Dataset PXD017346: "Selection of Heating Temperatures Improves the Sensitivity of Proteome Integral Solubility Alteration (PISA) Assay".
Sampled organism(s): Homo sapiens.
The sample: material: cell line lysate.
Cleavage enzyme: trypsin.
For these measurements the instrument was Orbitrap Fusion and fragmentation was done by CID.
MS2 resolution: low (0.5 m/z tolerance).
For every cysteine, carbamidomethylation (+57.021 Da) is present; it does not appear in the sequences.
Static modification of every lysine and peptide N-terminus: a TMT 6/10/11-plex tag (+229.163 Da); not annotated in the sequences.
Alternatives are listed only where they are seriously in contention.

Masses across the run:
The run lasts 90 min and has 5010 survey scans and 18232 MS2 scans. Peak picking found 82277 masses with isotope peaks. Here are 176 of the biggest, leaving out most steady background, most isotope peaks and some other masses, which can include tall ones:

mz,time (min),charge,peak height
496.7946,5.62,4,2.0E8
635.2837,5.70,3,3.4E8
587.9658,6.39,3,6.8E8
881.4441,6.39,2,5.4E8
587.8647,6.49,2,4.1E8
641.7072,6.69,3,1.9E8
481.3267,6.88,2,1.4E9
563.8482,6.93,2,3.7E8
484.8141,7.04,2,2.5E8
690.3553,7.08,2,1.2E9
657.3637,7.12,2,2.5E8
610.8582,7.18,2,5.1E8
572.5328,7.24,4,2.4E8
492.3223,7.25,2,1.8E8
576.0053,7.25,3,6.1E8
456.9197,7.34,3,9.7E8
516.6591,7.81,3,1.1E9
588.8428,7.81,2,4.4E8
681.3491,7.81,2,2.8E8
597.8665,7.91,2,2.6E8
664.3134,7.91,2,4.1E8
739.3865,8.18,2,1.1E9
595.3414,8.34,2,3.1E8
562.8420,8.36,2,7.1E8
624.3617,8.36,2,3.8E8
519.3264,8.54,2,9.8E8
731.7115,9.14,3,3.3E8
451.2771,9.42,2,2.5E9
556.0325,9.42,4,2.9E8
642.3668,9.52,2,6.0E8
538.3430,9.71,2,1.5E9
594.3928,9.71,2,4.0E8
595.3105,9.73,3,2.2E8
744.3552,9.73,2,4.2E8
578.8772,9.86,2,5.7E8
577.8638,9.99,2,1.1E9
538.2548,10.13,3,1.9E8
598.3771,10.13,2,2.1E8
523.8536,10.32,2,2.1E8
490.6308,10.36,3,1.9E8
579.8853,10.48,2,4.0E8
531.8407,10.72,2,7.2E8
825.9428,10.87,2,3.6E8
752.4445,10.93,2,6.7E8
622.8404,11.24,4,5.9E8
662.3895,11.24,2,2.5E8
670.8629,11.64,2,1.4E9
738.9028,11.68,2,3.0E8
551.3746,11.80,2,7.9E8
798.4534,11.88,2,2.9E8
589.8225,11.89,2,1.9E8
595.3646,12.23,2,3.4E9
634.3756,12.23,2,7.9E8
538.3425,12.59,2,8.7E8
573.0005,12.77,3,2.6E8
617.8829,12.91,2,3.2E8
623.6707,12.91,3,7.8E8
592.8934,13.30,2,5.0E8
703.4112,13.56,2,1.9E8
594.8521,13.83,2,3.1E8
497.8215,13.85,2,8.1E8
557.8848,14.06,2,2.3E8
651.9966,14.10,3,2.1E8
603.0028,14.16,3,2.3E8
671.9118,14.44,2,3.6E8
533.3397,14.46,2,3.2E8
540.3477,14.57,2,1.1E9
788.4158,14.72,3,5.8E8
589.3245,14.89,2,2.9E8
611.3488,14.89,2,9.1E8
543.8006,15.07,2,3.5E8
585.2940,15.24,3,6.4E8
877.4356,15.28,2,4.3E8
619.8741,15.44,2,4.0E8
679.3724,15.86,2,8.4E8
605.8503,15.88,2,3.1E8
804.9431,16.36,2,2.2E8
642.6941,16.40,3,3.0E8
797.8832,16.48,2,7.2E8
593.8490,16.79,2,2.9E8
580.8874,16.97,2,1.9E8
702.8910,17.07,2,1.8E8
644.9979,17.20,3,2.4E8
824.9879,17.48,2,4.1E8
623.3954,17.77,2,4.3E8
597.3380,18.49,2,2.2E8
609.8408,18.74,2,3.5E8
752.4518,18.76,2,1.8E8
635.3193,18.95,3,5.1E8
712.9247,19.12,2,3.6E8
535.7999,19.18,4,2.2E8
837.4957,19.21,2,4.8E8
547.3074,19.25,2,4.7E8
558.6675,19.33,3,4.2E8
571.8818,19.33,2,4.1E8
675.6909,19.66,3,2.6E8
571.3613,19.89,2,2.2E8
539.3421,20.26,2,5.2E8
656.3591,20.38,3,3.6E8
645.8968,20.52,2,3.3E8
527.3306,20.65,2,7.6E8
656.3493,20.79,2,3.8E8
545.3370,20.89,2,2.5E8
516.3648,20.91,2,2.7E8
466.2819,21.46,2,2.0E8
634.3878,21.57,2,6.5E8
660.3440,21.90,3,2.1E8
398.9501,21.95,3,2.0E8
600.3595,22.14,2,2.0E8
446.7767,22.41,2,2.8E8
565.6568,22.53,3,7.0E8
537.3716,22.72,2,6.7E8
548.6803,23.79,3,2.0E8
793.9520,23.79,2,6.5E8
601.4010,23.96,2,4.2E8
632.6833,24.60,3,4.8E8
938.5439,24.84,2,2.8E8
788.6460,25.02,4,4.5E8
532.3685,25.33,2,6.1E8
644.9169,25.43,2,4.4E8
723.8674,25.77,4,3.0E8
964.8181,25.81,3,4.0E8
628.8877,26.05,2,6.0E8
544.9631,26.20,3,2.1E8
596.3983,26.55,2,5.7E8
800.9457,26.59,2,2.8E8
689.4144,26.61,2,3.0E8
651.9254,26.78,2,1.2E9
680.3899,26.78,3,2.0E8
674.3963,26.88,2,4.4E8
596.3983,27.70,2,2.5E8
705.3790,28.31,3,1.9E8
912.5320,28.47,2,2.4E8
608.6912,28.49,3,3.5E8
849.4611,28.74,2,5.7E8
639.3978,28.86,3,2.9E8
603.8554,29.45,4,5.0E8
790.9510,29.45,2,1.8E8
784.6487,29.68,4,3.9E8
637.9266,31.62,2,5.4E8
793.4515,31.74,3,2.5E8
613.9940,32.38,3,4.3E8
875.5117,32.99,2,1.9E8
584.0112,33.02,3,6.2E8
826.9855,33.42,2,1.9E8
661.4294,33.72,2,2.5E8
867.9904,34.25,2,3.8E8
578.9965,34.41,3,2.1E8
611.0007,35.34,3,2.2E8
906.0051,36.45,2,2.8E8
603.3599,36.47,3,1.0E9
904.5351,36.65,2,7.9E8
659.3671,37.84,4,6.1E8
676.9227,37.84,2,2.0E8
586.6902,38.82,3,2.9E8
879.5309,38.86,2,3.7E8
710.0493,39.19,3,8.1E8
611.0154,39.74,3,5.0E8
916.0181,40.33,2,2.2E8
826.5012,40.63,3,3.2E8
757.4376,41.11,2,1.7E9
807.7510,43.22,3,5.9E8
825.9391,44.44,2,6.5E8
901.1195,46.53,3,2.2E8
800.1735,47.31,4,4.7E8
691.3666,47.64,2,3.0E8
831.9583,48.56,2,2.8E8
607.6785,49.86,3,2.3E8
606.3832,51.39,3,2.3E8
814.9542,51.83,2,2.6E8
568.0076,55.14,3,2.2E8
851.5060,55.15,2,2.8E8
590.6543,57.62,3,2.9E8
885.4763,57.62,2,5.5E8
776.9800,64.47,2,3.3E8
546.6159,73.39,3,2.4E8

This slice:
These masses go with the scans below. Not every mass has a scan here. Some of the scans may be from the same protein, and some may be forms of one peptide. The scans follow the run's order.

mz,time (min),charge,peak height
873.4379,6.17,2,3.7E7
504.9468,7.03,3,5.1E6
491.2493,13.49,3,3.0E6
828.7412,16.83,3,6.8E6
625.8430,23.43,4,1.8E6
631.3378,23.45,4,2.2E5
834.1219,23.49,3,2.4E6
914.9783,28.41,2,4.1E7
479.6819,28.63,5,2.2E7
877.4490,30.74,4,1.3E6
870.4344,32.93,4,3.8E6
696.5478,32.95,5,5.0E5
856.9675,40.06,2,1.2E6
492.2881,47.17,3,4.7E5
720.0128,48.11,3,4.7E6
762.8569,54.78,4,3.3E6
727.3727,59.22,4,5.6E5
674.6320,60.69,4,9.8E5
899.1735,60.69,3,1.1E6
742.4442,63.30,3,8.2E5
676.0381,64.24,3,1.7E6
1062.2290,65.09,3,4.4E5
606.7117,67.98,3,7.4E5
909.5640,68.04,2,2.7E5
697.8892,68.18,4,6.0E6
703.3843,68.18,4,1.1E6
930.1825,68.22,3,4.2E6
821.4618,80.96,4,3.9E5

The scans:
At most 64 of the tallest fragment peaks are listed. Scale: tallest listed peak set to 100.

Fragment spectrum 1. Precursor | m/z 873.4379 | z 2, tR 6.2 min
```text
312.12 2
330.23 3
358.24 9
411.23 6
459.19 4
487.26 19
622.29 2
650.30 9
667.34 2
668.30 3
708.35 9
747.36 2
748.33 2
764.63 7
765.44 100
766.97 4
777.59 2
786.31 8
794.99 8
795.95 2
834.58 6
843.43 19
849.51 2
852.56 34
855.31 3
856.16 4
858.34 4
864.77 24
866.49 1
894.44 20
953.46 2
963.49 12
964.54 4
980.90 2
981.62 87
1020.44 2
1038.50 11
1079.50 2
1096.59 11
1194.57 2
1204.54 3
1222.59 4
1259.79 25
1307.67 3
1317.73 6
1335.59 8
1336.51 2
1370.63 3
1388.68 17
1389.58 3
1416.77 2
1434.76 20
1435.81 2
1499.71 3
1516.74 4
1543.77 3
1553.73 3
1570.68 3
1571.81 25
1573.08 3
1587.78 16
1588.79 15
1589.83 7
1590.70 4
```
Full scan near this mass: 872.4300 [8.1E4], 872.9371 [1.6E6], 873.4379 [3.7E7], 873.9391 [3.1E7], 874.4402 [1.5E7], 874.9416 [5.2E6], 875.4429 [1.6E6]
Sequences that fit:
* QEYDESGPSIVHR (very strong, 99%)
Identified fragments:
y2 312.12
y3 411.23
y6 708.35
y8 852.56
y9 981.62
y10 1096.59
y11 1259.79
y12 1388.68
b1 358.24
b2 487.26
b3 650.30
b5 894.44
b7 1038.50
b9 1222.59
b10 1335.59
b11 1434.76
b12 1571.81
y8-H2O 834.58
y10-NH3 1079.50
y12-H2O 1370.63
b4-H2O 747.36
b4-NH3 748.33
b6-H2O 963.49
b7-H2O 1020.44
b9-H2O 1204.54
b10-H2O 1317.73
b11-H2O 1416.77
b12-H2O 1553.73
a1 330.23
a2 459.19
a3 622.29
a5 866.49
a6 953.46
a10 1307.67
a12 1543.77
y7 or b4 765.44
parent-H2O^2+ 864.77
b10 M+1 1336.51
y12 M+1 1389.58
b11 M+1 1435.81

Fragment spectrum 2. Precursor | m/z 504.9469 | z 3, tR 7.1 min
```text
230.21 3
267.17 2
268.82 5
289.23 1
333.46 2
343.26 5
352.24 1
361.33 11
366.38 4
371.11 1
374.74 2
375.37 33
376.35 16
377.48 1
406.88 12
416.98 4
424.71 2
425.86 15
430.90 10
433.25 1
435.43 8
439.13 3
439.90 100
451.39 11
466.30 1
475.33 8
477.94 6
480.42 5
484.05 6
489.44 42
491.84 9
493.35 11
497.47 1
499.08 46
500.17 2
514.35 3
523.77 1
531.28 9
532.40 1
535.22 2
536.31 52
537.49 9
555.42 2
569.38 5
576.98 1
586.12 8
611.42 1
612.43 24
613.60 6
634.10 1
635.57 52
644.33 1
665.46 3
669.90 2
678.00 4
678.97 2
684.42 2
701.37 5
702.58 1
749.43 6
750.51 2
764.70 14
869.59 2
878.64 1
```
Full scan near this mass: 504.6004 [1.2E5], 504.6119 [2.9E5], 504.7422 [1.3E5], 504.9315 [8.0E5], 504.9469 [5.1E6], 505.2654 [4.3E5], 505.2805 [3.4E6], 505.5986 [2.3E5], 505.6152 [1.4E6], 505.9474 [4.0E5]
Sequences that fit:
* LPGDHEVCK (very strong, 99%)
Identified fragments:
y2 536.31
y2^2+ 268.82
y3 635.57
y4 764.70
y5^2+ 451.39
y8^2+ 586.12
b1 343.26
b4 612.43
b5 749.43
b5^2+ 375.37
b6^2+ 439.90
b7^2+ 489.44
b8^2+ 569.38
b5-H2O^2+ 366.38
b6-H2O^2+ 430.90
parent-H2O^3+ 499.08
b4 M+1 613.60
b5 M+1 750.51

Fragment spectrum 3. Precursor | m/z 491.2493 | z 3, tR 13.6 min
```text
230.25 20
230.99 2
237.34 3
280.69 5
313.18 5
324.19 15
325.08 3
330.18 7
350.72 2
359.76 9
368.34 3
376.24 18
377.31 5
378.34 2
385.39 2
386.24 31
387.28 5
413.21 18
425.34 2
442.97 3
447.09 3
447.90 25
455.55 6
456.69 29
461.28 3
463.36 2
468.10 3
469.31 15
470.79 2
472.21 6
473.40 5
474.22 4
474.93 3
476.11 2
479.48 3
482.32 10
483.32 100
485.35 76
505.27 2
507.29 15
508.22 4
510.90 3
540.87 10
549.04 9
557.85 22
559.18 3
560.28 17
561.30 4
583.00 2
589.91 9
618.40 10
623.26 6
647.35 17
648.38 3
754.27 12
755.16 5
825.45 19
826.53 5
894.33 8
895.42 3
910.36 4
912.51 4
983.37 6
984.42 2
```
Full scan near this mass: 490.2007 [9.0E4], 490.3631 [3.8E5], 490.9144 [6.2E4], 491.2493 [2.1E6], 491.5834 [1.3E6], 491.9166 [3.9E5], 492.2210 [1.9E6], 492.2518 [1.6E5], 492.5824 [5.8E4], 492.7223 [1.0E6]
Sequences that fit: none found

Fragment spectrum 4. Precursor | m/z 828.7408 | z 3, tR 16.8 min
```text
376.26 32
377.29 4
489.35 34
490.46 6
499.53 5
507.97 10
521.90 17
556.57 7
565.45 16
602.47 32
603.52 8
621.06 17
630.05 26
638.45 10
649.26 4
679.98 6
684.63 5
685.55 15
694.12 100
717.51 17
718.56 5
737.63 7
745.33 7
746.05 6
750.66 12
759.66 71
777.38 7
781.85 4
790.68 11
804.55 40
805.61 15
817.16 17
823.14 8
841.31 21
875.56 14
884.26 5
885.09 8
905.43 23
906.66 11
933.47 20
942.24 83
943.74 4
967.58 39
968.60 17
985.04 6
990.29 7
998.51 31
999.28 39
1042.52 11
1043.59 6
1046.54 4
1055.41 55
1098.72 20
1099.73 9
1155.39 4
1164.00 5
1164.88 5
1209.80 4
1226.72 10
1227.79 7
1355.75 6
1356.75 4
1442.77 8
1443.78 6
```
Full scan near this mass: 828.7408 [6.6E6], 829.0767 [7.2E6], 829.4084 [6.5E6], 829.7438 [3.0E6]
Sequences that fit:
* CVCQQHSEQMYSDLIK (very strong, 99%)
Identified fragments:
y1 376.26
y2 489.35
y3 602.47
y4 717.51
y5 804.55
y6 967.58
y7 1098.72
y8 1226.72
y9 1355.75
y10 1442.77
y11^2+ 790.68
b3 649.26
b4 777.38
b5 905.43
b6 1042.52
b6^2+ 521.90
b7^2+ 565.45
b8^2+ 630.05
b9^2+ 694.12
b10^2+ 759.66
b11^2+ 841.31
b13^2+ 942.24
b15^2+ 1055.41
b8-H2O^2+ 621.06
b12-H2O^2+ 875.56
y14^2+ or b14^2+ 998.51
parent-H2O^3+ 823.14
y1 M+1 377.29
y2 M+1 490.46
y3 M+1 603.52
y4 M+1 718.56
y5 M+1 805.61
y6 M+1 968.60
b6 M+1 1043.59
y7 M+1 1099.73
y8 M+1 1227.79
y9 M+1 1356.75
y10 M+1 1443.78

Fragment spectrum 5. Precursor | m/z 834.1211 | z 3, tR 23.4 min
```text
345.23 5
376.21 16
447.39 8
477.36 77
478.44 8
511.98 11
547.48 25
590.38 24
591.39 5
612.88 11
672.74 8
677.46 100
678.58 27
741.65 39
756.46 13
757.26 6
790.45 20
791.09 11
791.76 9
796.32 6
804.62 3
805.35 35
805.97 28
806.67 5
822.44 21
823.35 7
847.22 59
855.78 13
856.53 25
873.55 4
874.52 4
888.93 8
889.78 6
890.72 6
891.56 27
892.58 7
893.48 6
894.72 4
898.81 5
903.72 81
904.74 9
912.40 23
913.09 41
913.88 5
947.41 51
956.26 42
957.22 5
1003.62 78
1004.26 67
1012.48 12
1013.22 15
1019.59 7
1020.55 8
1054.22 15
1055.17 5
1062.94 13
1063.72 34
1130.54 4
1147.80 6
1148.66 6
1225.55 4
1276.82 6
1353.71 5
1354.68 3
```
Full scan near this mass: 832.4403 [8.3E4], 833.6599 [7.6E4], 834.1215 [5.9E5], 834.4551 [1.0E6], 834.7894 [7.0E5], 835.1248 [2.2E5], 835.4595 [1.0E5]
Sequences that fit:
* DQVAIHEAMEQQTISITK (very strong, 99%)
Identified fragments:
y1 376.21
y2 477.36
y3 590.38
y4 677.46
y5 790.45
y6 891.56
y7 1019.59
y8 1147.80
y9 1276.82
y12^2+ 804.62
b1 345.23
b5 756.46
b6^2+ 447.39
b7^2+ 511.98
b8^2+ 547.48
b9^2+ 612.88
b10 1353.71
b11^2+ 741.65
b12^2+ 805.35
b13^2+ 855.78
b14^2+ 912.40
b15^2+ 956.26
b16^2+ 1012.48
b17^2+ 1062.94
y6-H2O 873.55
y6-NH3 874.52
b14-H2O^2+ 903.72
b16-H2O^2+ 1003.62
b17-H2O^2+ 1054.22
y2 M+1 478.44
y3 M+1 591.39
y4 M+1 678.58
b5 M+1 757.26
y6 M+1 892.58
y8 M+1 1148.66
b10 M+1 1354.68

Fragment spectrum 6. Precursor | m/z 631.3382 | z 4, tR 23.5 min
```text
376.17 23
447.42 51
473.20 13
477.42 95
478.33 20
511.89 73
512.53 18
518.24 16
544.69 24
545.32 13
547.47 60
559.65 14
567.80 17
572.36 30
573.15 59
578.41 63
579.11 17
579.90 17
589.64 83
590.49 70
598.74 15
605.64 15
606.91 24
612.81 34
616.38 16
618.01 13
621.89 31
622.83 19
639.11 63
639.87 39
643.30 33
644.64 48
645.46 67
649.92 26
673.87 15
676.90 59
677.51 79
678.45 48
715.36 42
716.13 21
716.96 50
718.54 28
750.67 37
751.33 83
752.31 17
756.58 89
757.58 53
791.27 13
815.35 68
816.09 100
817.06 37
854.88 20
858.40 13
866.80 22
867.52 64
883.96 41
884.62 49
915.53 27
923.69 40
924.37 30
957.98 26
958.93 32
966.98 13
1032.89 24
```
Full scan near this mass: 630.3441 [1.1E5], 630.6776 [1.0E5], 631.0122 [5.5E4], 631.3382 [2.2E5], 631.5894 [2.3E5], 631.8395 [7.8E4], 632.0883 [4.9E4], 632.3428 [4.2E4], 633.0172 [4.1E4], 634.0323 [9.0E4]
Relative to scan 5, this peptide measures about 21.98 Da heavier. Recurring here: that scan's b5, b6^2+, b7^2+, b8^2+, b9^2+, y1, y2 and y4. Moved by the same mass, divided by the ion's charge: scan 5's b14^2+ to 923.69, y12^2+ to 815.35.
Sequences that fit:
* DQVAIHEAMEQQTISITK with a sodium ion in place of a proton (+21.982 Da); the site is not settled (strong, 90%)
Identified fragments:
y1 376.17
y2 477.42
y4 677.51
y9^2+ 649.92
y10^2+ 715.36
y11^2+ 751.33
y12^2+ 815.35
y13^2+ 883.96
b2 473.20
b3 572.36
b4 643.30
b5 756.58
b6^2+ 447.42
b7^2+ 511.89
b8^2+ 547.47
b9^2+ 612.81
b14^2+ 923.69
b15^2+ or y15-H2O^2+ 966.98
y2 M+1 478.33
b5 M+1 757.58

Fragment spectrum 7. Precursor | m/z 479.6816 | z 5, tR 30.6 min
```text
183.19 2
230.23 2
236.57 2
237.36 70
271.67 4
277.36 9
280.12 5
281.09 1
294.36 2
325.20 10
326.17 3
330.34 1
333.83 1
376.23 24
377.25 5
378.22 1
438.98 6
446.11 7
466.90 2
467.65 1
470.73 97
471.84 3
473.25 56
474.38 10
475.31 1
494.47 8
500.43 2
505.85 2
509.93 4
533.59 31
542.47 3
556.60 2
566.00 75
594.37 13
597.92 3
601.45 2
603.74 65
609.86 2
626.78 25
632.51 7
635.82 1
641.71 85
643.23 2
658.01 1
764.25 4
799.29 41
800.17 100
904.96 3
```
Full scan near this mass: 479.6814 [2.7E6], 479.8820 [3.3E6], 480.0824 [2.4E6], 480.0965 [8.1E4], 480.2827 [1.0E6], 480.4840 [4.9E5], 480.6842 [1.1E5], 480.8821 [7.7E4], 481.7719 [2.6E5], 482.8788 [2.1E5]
Sequences that fit:
* VAPEEHPVLLT[Dehydrated]EAPLNPK (very weak, 30%)
* VAPEEHPVLLTE[Dehydrated]APLNPK (very weak, 10%)
* another sequence or form (weak, 60%)
Identified fragments (top candidate):
y1 376.23
y2 473.25
y2^2+ 237.36
b12^2+ 764.25
b13^2+ 799.29
y1 M+1 377.25
y2 M+1 474.38

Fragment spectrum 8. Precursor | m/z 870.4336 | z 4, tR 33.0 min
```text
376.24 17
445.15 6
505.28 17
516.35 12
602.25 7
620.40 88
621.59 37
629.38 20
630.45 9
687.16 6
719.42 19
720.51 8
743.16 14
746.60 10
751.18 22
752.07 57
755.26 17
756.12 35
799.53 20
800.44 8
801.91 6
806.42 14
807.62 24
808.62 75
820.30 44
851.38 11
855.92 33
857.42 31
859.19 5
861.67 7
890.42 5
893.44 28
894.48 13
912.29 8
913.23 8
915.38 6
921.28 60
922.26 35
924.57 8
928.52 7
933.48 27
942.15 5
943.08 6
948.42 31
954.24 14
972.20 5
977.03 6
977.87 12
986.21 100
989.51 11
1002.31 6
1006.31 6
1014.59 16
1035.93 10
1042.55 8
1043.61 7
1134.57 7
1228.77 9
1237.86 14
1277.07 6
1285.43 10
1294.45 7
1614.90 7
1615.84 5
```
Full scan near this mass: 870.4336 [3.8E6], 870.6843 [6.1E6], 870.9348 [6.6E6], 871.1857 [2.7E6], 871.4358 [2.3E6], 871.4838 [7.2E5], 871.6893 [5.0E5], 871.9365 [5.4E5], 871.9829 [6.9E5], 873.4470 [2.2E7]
Sequences that fit:
* SQALGNQNSENEILLEGDDDTLSSVDEK (very strong, 99%)
Identified fragments:
y1 376.24
y2 505.28
y3 620.40
y4 719.42
y5 806.42
y6 893.44
y12^2+ 755.26
b2 445.15
b3 516.35
b4 629.38
b7 928.52
b8 1042.55
b13 1614.90
b15^2+ 921.28
y3-H2O 602.25
y16^2+ or y7-NH3 989.51
y3 M+1 621.59
b4 M+1 630.45
y4 M+1 720.51
y6 M+1 894.48
b13 M+1 1615.84

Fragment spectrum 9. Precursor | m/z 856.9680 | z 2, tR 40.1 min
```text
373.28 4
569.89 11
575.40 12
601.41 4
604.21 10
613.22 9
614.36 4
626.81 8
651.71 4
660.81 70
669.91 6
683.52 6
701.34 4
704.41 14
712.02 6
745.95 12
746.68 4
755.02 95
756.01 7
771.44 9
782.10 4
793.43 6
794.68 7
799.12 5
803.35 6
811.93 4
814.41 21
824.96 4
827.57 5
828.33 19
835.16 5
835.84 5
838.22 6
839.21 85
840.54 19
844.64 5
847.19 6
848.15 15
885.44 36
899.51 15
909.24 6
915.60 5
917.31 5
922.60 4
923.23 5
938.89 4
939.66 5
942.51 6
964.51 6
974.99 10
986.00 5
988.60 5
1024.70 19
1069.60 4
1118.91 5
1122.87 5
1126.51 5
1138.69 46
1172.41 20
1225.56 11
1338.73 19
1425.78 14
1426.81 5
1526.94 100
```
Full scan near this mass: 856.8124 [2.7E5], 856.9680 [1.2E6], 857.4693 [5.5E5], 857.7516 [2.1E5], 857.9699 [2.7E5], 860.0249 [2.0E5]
Sequences that fit:
* DLENLAGPVSLSTPA (very strong, 99%)
Identified fragments:
y6 575.40
y8 771.44
y9 828.33
y10 899.51
y12 1126.51
b4 701.34
b5 814.41
b6 885.44
b7 942.51
b9 1138.69
b10 1225.56
b11 1338.73
b12 1425.78
b13 1526.94
parent-H2O^2+ 848.15
b12 M+1 1426.81

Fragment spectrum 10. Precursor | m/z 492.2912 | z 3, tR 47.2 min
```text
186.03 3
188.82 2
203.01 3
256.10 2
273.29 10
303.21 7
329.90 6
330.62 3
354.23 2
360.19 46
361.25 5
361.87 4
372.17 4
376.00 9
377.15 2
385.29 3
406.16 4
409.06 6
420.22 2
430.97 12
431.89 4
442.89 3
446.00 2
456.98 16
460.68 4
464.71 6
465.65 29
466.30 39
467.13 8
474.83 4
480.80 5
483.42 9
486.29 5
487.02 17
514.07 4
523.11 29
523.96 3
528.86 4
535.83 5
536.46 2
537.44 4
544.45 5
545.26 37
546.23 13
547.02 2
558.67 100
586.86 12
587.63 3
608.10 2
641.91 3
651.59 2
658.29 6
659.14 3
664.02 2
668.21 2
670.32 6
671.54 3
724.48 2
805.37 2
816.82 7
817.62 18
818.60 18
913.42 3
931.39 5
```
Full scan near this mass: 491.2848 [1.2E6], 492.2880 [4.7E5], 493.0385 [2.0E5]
Sequences that fit:
* LVLDFINAGGAR (very strong, 99%)
Identified fragments:
y3 303.21
y4 360.19
y5 430.97
y6 545.26
y6^2+ 273.29
y7 658.29
y7^2+ 329.90
y8 805.37
y9^2+ 460.68
b4 670.32
b5 817.62
b6^2+ 465.65
b7^2+ 523.11
b8^2+ 558.67
b9^2+ 586.86
b3-H2O 537.44
b6-H2O^2+ 456.98
y4 M+1 361.25
y5 M+1 431.89
y6 M+1 546.23
y7 M+1 659.14

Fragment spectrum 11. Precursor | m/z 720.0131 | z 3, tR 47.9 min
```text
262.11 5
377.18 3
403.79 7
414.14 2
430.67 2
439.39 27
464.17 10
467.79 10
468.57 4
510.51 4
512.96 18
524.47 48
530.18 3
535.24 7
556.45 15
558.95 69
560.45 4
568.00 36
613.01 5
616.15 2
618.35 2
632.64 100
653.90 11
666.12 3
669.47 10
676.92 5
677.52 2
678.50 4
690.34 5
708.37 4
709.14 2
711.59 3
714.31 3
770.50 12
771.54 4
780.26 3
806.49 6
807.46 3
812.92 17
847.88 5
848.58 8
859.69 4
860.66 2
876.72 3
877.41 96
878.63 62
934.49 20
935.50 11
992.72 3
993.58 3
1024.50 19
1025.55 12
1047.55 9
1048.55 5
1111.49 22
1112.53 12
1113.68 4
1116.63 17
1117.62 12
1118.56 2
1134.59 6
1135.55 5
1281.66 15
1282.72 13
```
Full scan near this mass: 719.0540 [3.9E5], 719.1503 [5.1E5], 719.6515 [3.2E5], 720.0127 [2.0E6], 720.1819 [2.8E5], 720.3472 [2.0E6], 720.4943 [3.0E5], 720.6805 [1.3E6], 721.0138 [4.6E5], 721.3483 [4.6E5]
Sequences that fit:
* WNFEQISFPNMASDSR (very strong, 99%)
Identified fragments:
y2 262.11
y3 377.18
y4 464.17
y5 535.24
y7 780.26
y8 877.41
y8^2+ 439.39
y9 1024.50
y9^2+ 512.96
y10 1111.49
y10^2+ 556.45
y11^2+ 613.01
y12^2+ 676.92
b2 530.18
b3 677.52
b4 806.49
b5 934.49
b5^2+ 467.79
b6 1047.55
b6^2+ 524.47
b7 1134.59
b7^2+ 568.00
b8 1281.66
b12^2+ 847.88
b15^2+ 992.72
b7-H2O 1116.63
b8-H2O^2+ 632.64
b4 M+1 807.46
b5 M+1 935.50
y9 M+1 1025.55
b6 M+1 1048.55
y10 M+1 1112.53
b7-H2O M+1 1117.62
b7 M+1 1135.55
b8 M+1 1282.72

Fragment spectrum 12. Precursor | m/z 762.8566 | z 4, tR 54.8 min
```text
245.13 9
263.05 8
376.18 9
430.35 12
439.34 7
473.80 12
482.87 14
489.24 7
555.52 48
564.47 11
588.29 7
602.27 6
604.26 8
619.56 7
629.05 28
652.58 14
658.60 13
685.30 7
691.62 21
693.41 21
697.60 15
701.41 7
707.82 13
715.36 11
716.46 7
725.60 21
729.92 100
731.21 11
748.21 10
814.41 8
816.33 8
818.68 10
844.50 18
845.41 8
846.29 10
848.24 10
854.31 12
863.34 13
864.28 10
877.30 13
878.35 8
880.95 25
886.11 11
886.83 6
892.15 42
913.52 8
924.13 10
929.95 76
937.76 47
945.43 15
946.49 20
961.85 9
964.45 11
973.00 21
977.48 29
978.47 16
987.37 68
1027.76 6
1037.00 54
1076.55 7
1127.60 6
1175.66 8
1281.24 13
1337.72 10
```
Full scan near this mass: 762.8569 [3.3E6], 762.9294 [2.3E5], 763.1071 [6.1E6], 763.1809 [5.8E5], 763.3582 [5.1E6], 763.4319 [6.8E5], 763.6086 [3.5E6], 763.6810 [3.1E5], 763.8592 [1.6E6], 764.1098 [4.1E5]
Sequences that fit:
* GSTEGSESYEEDPYLVVNPNYLLED (very strong, 99%)
Identified fragments:
y2 263.05
y3 376.18
y4 489.24
y5 652.58
y7 863.34
y8 977.48
y9 1076.55
y10 1175.66
b4 604.26
b7 877.30
b7^2+ 439.34
b8 964.45
b9 1127.60
b9^2+ 564.47
b14^2+ 880.95
b15^2+ 937.76
b16^2+ 987.37
y2-H2O 245.13
b8-H2O 946.49
b17-H2O^2+ 1027.76
b7 M+1 878.35
y8 M+1 978.47

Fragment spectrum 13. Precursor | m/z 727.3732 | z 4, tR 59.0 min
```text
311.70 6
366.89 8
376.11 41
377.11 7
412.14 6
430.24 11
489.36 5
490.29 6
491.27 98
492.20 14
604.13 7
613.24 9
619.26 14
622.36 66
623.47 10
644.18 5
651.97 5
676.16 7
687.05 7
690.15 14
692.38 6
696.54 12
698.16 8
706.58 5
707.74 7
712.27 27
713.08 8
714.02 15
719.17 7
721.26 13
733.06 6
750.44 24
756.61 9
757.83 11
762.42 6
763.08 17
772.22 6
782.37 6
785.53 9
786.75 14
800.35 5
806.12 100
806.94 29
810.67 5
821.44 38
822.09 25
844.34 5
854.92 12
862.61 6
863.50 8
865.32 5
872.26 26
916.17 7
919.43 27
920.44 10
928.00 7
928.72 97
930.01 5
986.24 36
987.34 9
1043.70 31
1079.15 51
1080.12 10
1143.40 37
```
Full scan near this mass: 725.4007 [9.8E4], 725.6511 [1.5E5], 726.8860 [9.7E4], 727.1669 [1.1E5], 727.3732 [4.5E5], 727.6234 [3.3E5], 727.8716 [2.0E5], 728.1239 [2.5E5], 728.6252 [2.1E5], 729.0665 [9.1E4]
Sequences that fit:
* LCFEADLLIHEATLDDAQMDK (very strong, 99%)
Identified fragments:
y2 491.27
y3 622.36
y3^2+ 311.70
y4 750.44
y5 821.44
b10^2+ 721.26
b13^2+ 872.26
b14^2+ 928.72
b15^2+ 986.24
b16^2+ 1043.70
b17^2+ 1079.15
b18^2+ 1143.40
y1 or y4^2+ 376.11
y6-NH3 or b14-H2O^2+ 919.43
y2 M+1 492.20
y3 M+1 623.47

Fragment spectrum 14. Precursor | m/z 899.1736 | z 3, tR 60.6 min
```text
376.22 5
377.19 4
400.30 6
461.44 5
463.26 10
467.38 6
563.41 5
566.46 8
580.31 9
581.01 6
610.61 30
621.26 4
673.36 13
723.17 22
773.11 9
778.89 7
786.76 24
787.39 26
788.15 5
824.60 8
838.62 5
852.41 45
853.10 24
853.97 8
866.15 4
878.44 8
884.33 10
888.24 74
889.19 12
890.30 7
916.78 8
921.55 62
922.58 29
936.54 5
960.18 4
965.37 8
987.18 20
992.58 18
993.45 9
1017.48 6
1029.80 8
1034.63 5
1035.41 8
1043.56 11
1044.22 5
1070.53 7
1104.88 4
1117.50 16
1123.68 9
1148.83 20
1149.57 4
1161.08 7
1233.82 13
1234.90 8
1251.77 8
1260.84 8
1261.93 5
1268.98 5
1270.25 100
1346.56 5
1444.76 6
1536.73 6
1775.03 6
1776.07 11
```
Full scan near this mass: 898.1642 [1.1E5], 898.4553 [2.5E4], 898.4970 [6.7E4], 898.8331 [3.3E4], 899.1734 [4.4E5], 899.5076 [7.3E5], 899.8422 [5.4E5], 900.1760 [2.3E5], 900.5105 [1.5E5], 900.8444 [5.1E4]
Sequences that fit:
* GLYTLRPEWVQMAPTLFSK (very strong, 99%)
Identified fragments:
y1 376.22
y2 463.26
y6 921.55
y6^2+ 461.44
y7 992.58
y8 1123.68
y9 1251.77
y11 1536.73
y14^2+ 960.18
y17^2+ 1148.83
b2 400.30
b3 563.41
b6^2+ 467.38
b8^2+ 580.31
b9^2+ 673.36
b10 1444.76
b10^2+ 723.17
b11^2+ 787.39
b12^2+ 852.41
b13 1775.03
b13^2+ 888.24
b14^2+ 936.54
b15^2+ 987.18
b16^2+ 1043.56
b17^2+ 1117.50
b18^2+ 1161.08
b16-H2O^2+ 1034.63
y6 M+1 922.58
y7 M+1 993.45

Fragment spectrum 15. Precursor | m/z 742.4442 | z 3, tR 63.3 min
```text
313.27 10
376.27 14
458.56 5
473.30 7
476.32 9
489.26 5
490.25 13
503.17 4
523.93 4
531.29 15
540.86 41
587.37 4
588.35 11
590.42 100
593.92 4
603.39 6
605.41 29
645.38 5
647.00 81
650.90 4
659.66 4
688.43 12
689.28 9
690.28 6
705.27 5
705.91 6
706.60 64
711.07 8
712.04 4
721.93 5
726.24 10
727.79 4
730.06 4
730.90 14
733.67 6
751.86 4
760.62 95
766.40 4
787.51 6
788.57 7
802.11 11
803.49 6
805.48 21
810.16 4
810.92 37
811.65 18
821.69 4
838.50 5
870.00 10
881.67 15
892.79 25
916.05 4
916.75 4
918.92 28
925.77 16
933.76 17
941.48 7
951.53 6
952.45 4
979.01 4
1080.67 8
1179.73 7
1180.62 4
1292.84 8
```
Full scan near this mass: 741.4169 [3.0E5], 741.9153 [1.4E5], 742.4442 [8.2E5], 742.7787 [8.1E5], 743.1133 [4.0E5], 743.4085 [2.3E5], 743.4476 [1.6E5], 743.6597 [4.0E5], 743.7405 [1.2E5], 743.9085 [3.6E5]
Sequences that fit:
* SLTPPLIEVLQVTDNK (very strong, 99%)
Identified fragments:
y1 376.27
y2 490.25
y3 605.41
y4 706.60
y5 805.48
y7^2+ 523.93
b3 531.29
b6 838.50
b7 951.53
b7^2+ 476.32
b8 1080.67
b8^2+ 540.86
b9 1179.73
b9^2+ 590.42
b10 1292.84
b10^2+ 647.00
b11^2+ 711.07
b12^2+ 760.62
b13^2+ 810.92
b15^2+ 925.77
y2-NH3 473.30
y3-H2O 587.37
y3-NH3 588.35
y4-H2O 688.43
y5-H2O 787.51
b13-H2O^2+ 802.11
y6 or b7-H2O 933.76
b7 M+1 952.45
b9 M+1 1180.62

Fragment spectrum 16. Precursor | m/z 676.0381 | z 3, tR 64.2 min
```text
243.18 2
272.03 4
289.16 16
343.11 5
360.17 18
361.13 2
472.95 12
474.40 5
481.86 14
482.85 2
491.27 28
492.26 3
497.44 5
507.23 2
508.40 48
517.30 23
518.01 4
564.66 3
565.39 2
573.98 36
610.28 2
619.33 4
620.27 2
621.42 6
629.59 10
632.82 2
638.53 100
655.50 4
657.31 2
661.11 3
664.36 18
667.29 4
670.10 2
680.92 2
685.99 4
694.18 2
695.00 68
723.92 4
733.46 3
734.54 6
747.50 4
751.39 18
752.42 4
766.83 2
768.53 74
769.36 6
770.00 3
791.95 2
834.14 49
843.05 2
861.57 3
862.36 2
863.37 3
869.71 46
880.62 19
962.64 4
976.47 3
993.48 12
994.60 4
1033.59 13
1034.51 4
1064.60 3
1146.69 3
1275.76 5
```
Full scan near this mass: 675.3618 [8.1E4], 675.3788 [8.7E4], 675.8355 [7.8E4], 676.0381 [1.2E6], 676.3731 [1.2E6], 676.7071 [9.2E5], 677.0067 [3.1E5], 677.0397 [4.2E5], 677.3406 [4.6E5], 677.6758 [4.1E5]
Sequences that fit:
* YLLQNTALEIFMANR (very strong, 99%)
Identified fragments:
y2 289.16
y3 360.17
y4 491.27
y6 751.39
y7 880.62
y8 993.48
y8^2+ 497.44
y9 1064.60
b3 619.33
b4 747.50
b5 861.57
b6 962.64
b6^2+ 481.86
b7 1033.59
b7^2+ 517.30
b8 1146.69
b8^2+ 573.98
b9 1275.76
b9^2+ 638.53
b10^2+ 695.00
b11^2+ 768.53
b12^2+ 834.14
b13^2+ 869.71
y6-H2O 733.46
y7-NH3 863.37
y8-NH3 976.47
b7-H2O^2+ 508.40
b9-H2O^2+ 629.59
b10-H2O^2+ 685.99
y3 M+1 361.13
y4 M+1 492.26
y6 M+1 752.42
y8 M+1 994.60
b7 M+1 1034.51

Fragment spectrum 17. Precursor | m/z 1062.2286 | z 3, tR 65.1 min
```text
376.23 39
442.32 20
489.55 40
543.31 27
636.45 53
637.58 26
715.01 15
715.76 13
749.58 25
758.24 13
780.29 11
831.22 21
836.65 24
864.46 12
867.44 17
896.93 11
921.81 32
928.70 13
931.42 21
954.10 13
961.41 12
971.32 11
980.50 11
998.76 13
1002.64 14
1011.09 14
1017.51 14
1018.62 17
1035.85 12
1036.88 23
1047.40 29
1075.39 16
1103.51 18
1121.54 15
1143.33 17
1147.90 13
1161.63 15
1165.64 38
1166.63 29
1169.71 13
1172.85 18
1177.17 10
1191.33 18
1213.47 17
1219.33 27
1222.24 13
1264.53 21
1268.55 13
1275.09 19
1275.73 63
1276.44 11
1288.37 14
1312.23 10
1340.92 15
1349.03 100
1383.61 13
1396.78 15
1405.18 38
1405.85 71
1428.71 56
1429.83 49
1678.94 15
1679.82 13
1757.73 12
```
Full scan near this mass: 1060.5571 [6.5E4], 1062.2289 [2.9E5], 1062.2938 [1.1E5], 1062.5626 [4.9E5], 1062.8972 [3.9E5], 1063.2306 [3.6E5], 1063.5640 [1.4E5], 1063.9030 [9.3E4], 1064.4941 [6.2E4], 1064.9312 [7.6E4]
Sequences that fit:
* VITPYQDGPDISYLEVEDGDIFLK (very strong, 99%)
Identified fragments:
y1 376.23
y2 489.55
y3 636.45
y4 749.58
y5 864.46
y6 921.81
y8 1165.64
b2 442.32
b3 543.31
b6 931.42
b8 1103.51
b13 1678.94
b14^2+ 896.93
b15^2+ 961.41
b17^2+ 1075.39
b21^2+ 1275.09
b22^2+ 1349.03
b23^2+ 1405.18
y7-H2O or a7 1018.62
b11 or y23^2+ 1428.71
y3 M+1 637.58
y8 M+1 1166.63
b13 M+1 1679.82

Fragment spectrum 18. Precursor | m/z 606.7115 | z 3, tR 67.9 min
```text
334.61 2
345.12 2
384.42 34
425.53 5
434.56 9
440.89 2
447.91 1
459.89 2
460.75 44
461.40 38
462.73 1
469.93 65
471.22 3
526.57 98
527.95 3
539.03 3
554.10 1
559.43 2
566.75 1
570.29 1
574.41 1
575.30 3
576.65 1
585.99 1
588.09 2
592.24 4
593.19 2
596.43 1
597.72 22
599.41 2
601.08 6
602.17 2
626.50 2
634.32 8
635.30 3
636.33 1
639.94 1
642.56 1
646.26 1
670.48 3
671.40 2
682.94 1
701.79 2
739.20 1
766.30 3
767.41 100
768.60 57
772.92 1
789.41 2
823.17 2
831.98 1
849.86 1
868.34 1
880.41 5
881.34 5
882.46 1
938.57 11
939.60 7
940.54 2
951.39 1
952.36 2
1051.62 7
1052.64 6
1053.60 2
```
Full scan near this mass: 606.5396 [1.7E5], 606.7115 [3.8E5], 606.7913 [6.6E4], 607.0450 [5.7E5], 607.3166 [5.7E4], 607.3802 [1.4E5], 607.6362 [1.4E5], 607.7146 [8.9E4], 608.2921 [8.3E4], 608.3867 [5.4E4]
Sequences that fit:
* INLPVTALPPLWVR (very strong, 99%)
Identified fragments:
y5 670.48
y6 767.41
y6^2+ 384.42
y7 880.41
y7^2+ 440.89
b5 766.30
b6^2+ 434.56
b7 938.57
b7^2+ 469.93
b8 1051.62
b8^2+ 526.57
b7-H2O^2+ 460.75
y5 M+1 671.40
y6 M+1 768.60
b7 M+1 939.60

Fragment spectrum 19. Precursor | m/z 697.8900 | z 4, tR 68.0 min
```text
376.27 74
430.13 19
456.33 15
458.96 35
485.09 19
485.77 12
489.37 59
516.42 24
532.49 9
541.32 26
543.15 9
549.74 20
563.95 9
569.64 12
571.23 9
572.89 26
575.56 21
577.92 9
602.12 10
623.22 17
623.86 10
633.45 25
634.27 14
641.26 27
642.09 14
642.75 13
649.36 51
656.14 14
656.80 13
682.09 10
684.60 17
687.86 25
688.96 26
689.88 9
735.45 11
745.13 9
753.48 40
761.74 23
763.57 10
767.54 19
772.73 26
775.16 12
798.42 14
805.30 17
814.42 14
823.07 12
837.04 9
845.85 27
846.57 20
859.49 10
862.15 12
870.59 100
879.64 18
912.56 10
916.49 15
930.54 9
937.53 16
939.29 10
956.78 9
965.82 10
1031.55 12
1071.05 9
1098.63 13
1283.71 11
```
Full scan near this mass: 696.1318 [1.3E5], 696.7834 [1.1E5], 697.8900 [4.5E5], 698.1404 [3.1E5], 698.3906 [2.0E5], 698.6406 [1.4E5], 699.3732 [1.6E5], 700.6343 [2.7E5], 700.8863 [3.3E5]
Sequences that fit:
* LIDLNNGEGQIFTIDGPLCLK (very strong, 99%)
Identified fragments:
y1 376.27
y2 489.37
y3 649.36
y5 859.49
y6 916.49
y6^2+ 458.96
y7 1031.55
y7^2+ 516.42
y11^2+ 753.48
y13^2+ 845.85
y15^2+ 939.29
b2 456.33
b3 571.23
b4 684.60
b5 798.42
b6 912.56
b8 1098.63
b10 1283.71
b12^2+ 772.73
b13^2+ 823.07
b14^2+ 879.64
b16^2+ 965.82
b12-H2O^2+ 763.57
b14-H2O^2+ 870.59

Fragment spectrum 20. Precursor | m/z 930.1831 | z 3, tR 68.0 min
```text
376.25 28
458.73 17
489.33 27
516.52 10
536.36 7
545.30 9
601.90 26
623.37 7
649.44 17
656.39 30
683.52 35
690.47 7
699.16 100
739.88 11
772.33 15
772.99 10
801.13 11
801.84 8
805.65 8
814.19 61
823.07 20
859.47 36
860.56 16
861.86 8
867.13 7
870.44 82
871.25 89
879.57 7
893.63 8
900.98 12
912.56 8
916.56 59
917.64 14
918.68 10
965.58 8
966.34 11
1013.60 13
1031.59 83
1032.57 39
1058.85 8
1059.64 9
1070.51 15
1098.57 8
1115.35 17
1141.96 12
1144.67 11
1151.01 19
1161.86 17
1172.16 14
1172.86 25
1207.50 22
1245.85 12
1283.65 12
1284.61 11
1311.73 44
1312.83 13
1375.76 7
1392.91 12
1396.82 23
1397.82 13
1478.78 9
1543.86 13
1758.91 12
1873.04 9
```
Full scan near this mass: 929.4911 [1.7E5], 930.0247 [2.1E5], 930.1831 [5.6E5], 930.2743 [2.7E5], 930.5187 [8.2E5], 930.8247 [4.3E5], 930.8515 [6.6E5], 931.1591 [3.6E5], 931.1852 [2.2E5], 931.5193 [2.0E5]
The same neutral mass as scan 19, in a different charge state and at about the same time. Recurring here: that scan's y1, y2, y3, y5, y6, y6^2+, y7 and y7^2+.
Sequences that fit:
* LIDLNNGEGQIFTIDGPLCLK (very strong, 99%)
Identified fragments:
y1 376.25
y2 489.33
y3 649.44
y5 859.47
y6 916.56
y6^2+ 458.73
y7 1031.59
y7^2+ 516.52
y8 1144.67
y9 1245.85
y9^2+ 623.37
y10 1392.91
b6 912.56
b8 1098.57
b10 1283.65
b11 1396.82
b11^2+ 699.16
b12 1543.86
b12^2+ 772.33
b13^2+ 823.07
b14^2+ 879.57
b15 1873.04
b16^2+ 965.58
b18^2+ 1070.51
b19^2+ 1151.01
b20^2+ 1207.50
y7-H2O 1013.60
y10-NH3 1375.76
b13-H2O^2+ 814.19
b14-H2O^2+ 870.44
y5 M+1 860.56
y6 M+1 917.64
y7 M+1 1032.57
b10 M+1 1284.61
b11 M+1 1397.82

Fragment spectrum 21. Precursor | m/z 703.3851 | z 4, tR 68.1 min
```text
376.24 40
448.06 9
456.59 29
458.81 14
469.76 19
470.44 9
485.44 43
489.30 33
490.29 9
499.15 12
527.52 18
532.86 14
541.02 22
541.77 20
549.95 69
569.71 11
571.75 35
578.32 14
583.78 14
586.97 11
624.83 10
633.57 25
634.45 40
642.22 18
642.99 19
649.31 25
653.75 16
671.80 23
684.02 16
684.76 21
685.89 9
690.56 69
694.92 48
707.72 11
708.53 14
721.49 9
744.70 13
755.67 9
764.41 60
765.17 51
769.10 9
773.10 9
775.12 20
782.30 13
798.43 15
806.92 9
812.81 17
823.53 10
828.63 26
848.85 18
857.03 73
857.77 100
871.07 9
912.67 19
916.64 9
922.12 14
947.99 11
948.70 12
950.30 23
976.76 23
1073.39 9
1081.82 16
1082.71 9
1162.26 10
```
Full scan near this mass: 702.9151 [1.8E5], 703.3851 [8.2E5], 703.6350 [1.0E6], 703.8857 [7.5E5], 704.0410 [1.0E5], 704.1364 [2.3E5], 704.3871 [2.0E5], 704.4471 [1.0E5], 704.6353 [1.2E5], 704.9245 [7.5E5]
Compared with scan 19, the neutral mass is about 21.98 Da heavier. Recurring here: that scan's b5, b6, y1, y2, y3 and y6. Shifted by that mass, divided by the ion's charge: scan 19's b16^2+ to 976.76, y7^2+ to 527.52, y11^2+ to 764.41, y13^2+ to 857.03, y15^2+ to 950.30.
Sequences that fit:
* LIDLNNGEGQIFTIDGPLCLK + a sodium ion in place of a proton (+21.982 Da) (site open) (strong, 90%)
Identified fragments:
y1 376.24
y2 489.30
y3 649.31
y6 916.64
y7^2+ 527.52
y9^2+ 634.45
y11^2+ 764.41
y12^2+ 828.63
y13^2+ 857.03
y15^2+ 950.30
b5 798.43
b6 912.67
b15^2+ 947.99
b16^2+ 976.76
b18^2+ 1081.82
y2 M+1 490.29

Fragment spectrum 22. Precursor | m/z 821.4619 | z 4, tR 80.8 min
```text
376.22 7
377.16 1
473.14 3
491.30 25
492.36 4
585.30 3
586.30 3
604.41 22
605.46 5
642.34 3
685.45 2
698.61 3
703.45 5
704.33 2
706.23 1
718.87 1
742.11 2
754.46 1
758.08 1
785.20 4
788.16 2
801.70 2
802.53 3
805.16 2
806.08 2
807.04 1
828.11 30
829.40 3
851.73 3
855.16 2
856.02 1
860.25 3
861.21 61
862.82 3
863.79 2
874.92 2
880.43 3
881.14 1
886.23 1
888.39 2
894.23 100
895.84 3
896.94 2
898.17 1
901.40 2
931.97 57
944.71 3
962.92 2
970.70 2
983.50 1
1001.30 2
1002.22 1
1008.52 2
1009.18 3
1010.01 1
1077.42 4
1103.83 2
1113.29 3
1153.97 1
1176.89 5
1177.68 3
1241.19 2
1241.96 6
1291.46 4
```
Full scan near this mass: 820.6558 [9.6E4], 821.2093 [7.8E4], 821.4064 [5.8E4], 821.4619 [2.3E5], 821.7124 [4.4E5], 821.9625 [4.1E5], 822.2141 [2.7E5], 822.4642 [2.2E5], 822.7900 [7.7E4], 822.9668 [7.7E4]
Sequences that fit:
* ELLESISPALLSYLQEHAQEVVLDK (very strong, 99%)
Identified fragments:
y1 376.22
y2 491.30
y3 604.41
y4 703.45
y5 802.53
y20^2+ 1241.96
y20^3+ 828.11
b3 585.30
b20^2+ 1241.19
y3-H2O 586.30
y1 M+1 377.16
y2 M+1 492.36
y3 M+1 605.46
y4 M+1 704.33

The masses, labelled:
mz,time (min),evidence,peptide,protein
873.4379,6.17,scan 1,QEYDESGPSIVHR,ACTG1 (or a close relative)
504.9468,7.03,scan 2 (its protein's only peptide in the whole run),LPGDHEVCK,INPP5F (rests on one peptide)
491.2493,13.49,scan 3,unknown,-
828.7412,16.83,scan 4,CVCQQHSEQMYSDLIK,CACUL1
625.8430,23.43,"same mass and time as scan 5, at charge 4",DQVAIHEAMEQQTISITK,MCM6
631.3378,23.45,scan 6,"DQVAIHEAMEQQTISITK and a sodium ion in place of a proton (+21.982 Da), position not fixed by the fragments",MCM6
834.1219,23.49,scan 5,DQVAIHEAMEQQTISITK,MCM6
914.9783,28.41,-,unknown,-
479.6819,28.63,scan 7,VAPEEHPVLLT[Dehydrated]EAPLNPK (only a guess),"ACTG1 (or a close relative), if the peptide is right"
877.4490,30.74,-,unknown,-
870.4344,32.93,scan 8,SQALGNQNSENEILLEGDDDTLSSVDEK,LRBA
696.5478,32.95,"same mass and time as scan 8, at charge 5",SQALGNQNSENEILLEGDDDTLSSVDEK,LRBA
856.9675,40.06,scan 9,DLENLAGPVSLSTPA,LRBA
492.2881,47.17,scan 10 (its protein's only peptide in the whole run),LVLDFINAGGAR,KLHL42 (rests on one peptide)
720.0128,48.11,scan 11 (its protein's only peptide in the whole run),WNFEQISFPNMASDSR,TSEN54 (rests on one peptide)
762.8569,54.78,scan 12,GSTEGSESYEEDPYLVVNPNYLLED,MCM6
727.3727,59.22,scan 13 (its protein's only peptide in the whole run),LCFEADLLIHEATLDDAQMDK,ELAC1 (rests on one peptide)
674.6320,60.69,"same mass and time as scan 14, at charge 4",GLYTLRPEWVQMAPTLFSK,CACUL1
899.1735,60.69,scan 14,GLYTLRPEWVQMAPTLFSK,CACUL1
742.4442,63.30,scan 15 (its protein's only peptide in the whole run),SLTPPLIEVLQVTDNK,DNAAF2 (rests on one peptide)
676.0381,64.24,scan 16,YLLQNTALEIFMANR,LRBA
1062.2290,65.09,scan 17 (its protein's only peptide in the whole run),VITPYQDGPDISYLEVEDGDIFLK,IBTK (rests on one peptide)
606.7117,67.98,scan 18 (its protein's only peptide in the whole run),INLPVTALPPLWVR,ZWILCH (rests on one peptide)
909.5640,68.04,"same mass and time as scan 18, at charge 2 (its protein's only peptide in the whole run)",INLPVTALPPLWVR,ZWILCH (rests on one peptide)
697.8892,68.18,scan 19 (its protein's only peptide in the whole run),LIDLNNGEGQIFTIDGPLCLK,INTS14 (rests on one peptide)
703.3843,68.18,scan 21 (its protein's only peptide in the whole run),LIDLNNGEGQIFTIDGPLCLK + a sodium ion in place of a proton (+21.982 Da) (site open),INTS14 (rests on one peptide)
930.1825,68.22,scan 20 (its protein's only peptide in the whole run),LIDLNNGEGQIFTIDGPLCLK,INTS14 (rests on one peptide)
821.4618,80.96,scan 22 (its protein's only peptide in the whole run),ELLESISPALLSYLQEHAQEVVLDK,PUM3 (rests on one peptide)

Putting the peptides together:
- Scans 4 and 14: 2 peptides of CDK2-associated and cullin domain-containing protein 1 (CACUL1, Q86Y37). These scans cover residues 170-185 and 289-307 of its 369 residues.
- Scans 5, 6 and 12: 2 peptides of DNA replication licensing factor MCM6 (MCM6, Q14566). These scans cover residues 469-486 and 797-821 of its 821 residues.
- Scans 8, 9 and 16: 3 peptides of Lipopolysaccharide-responsive and beige-like anchor protein (LRBA, P50851). These scans cover residues 2042-2084 and 2146-2160 of its 2863 residues.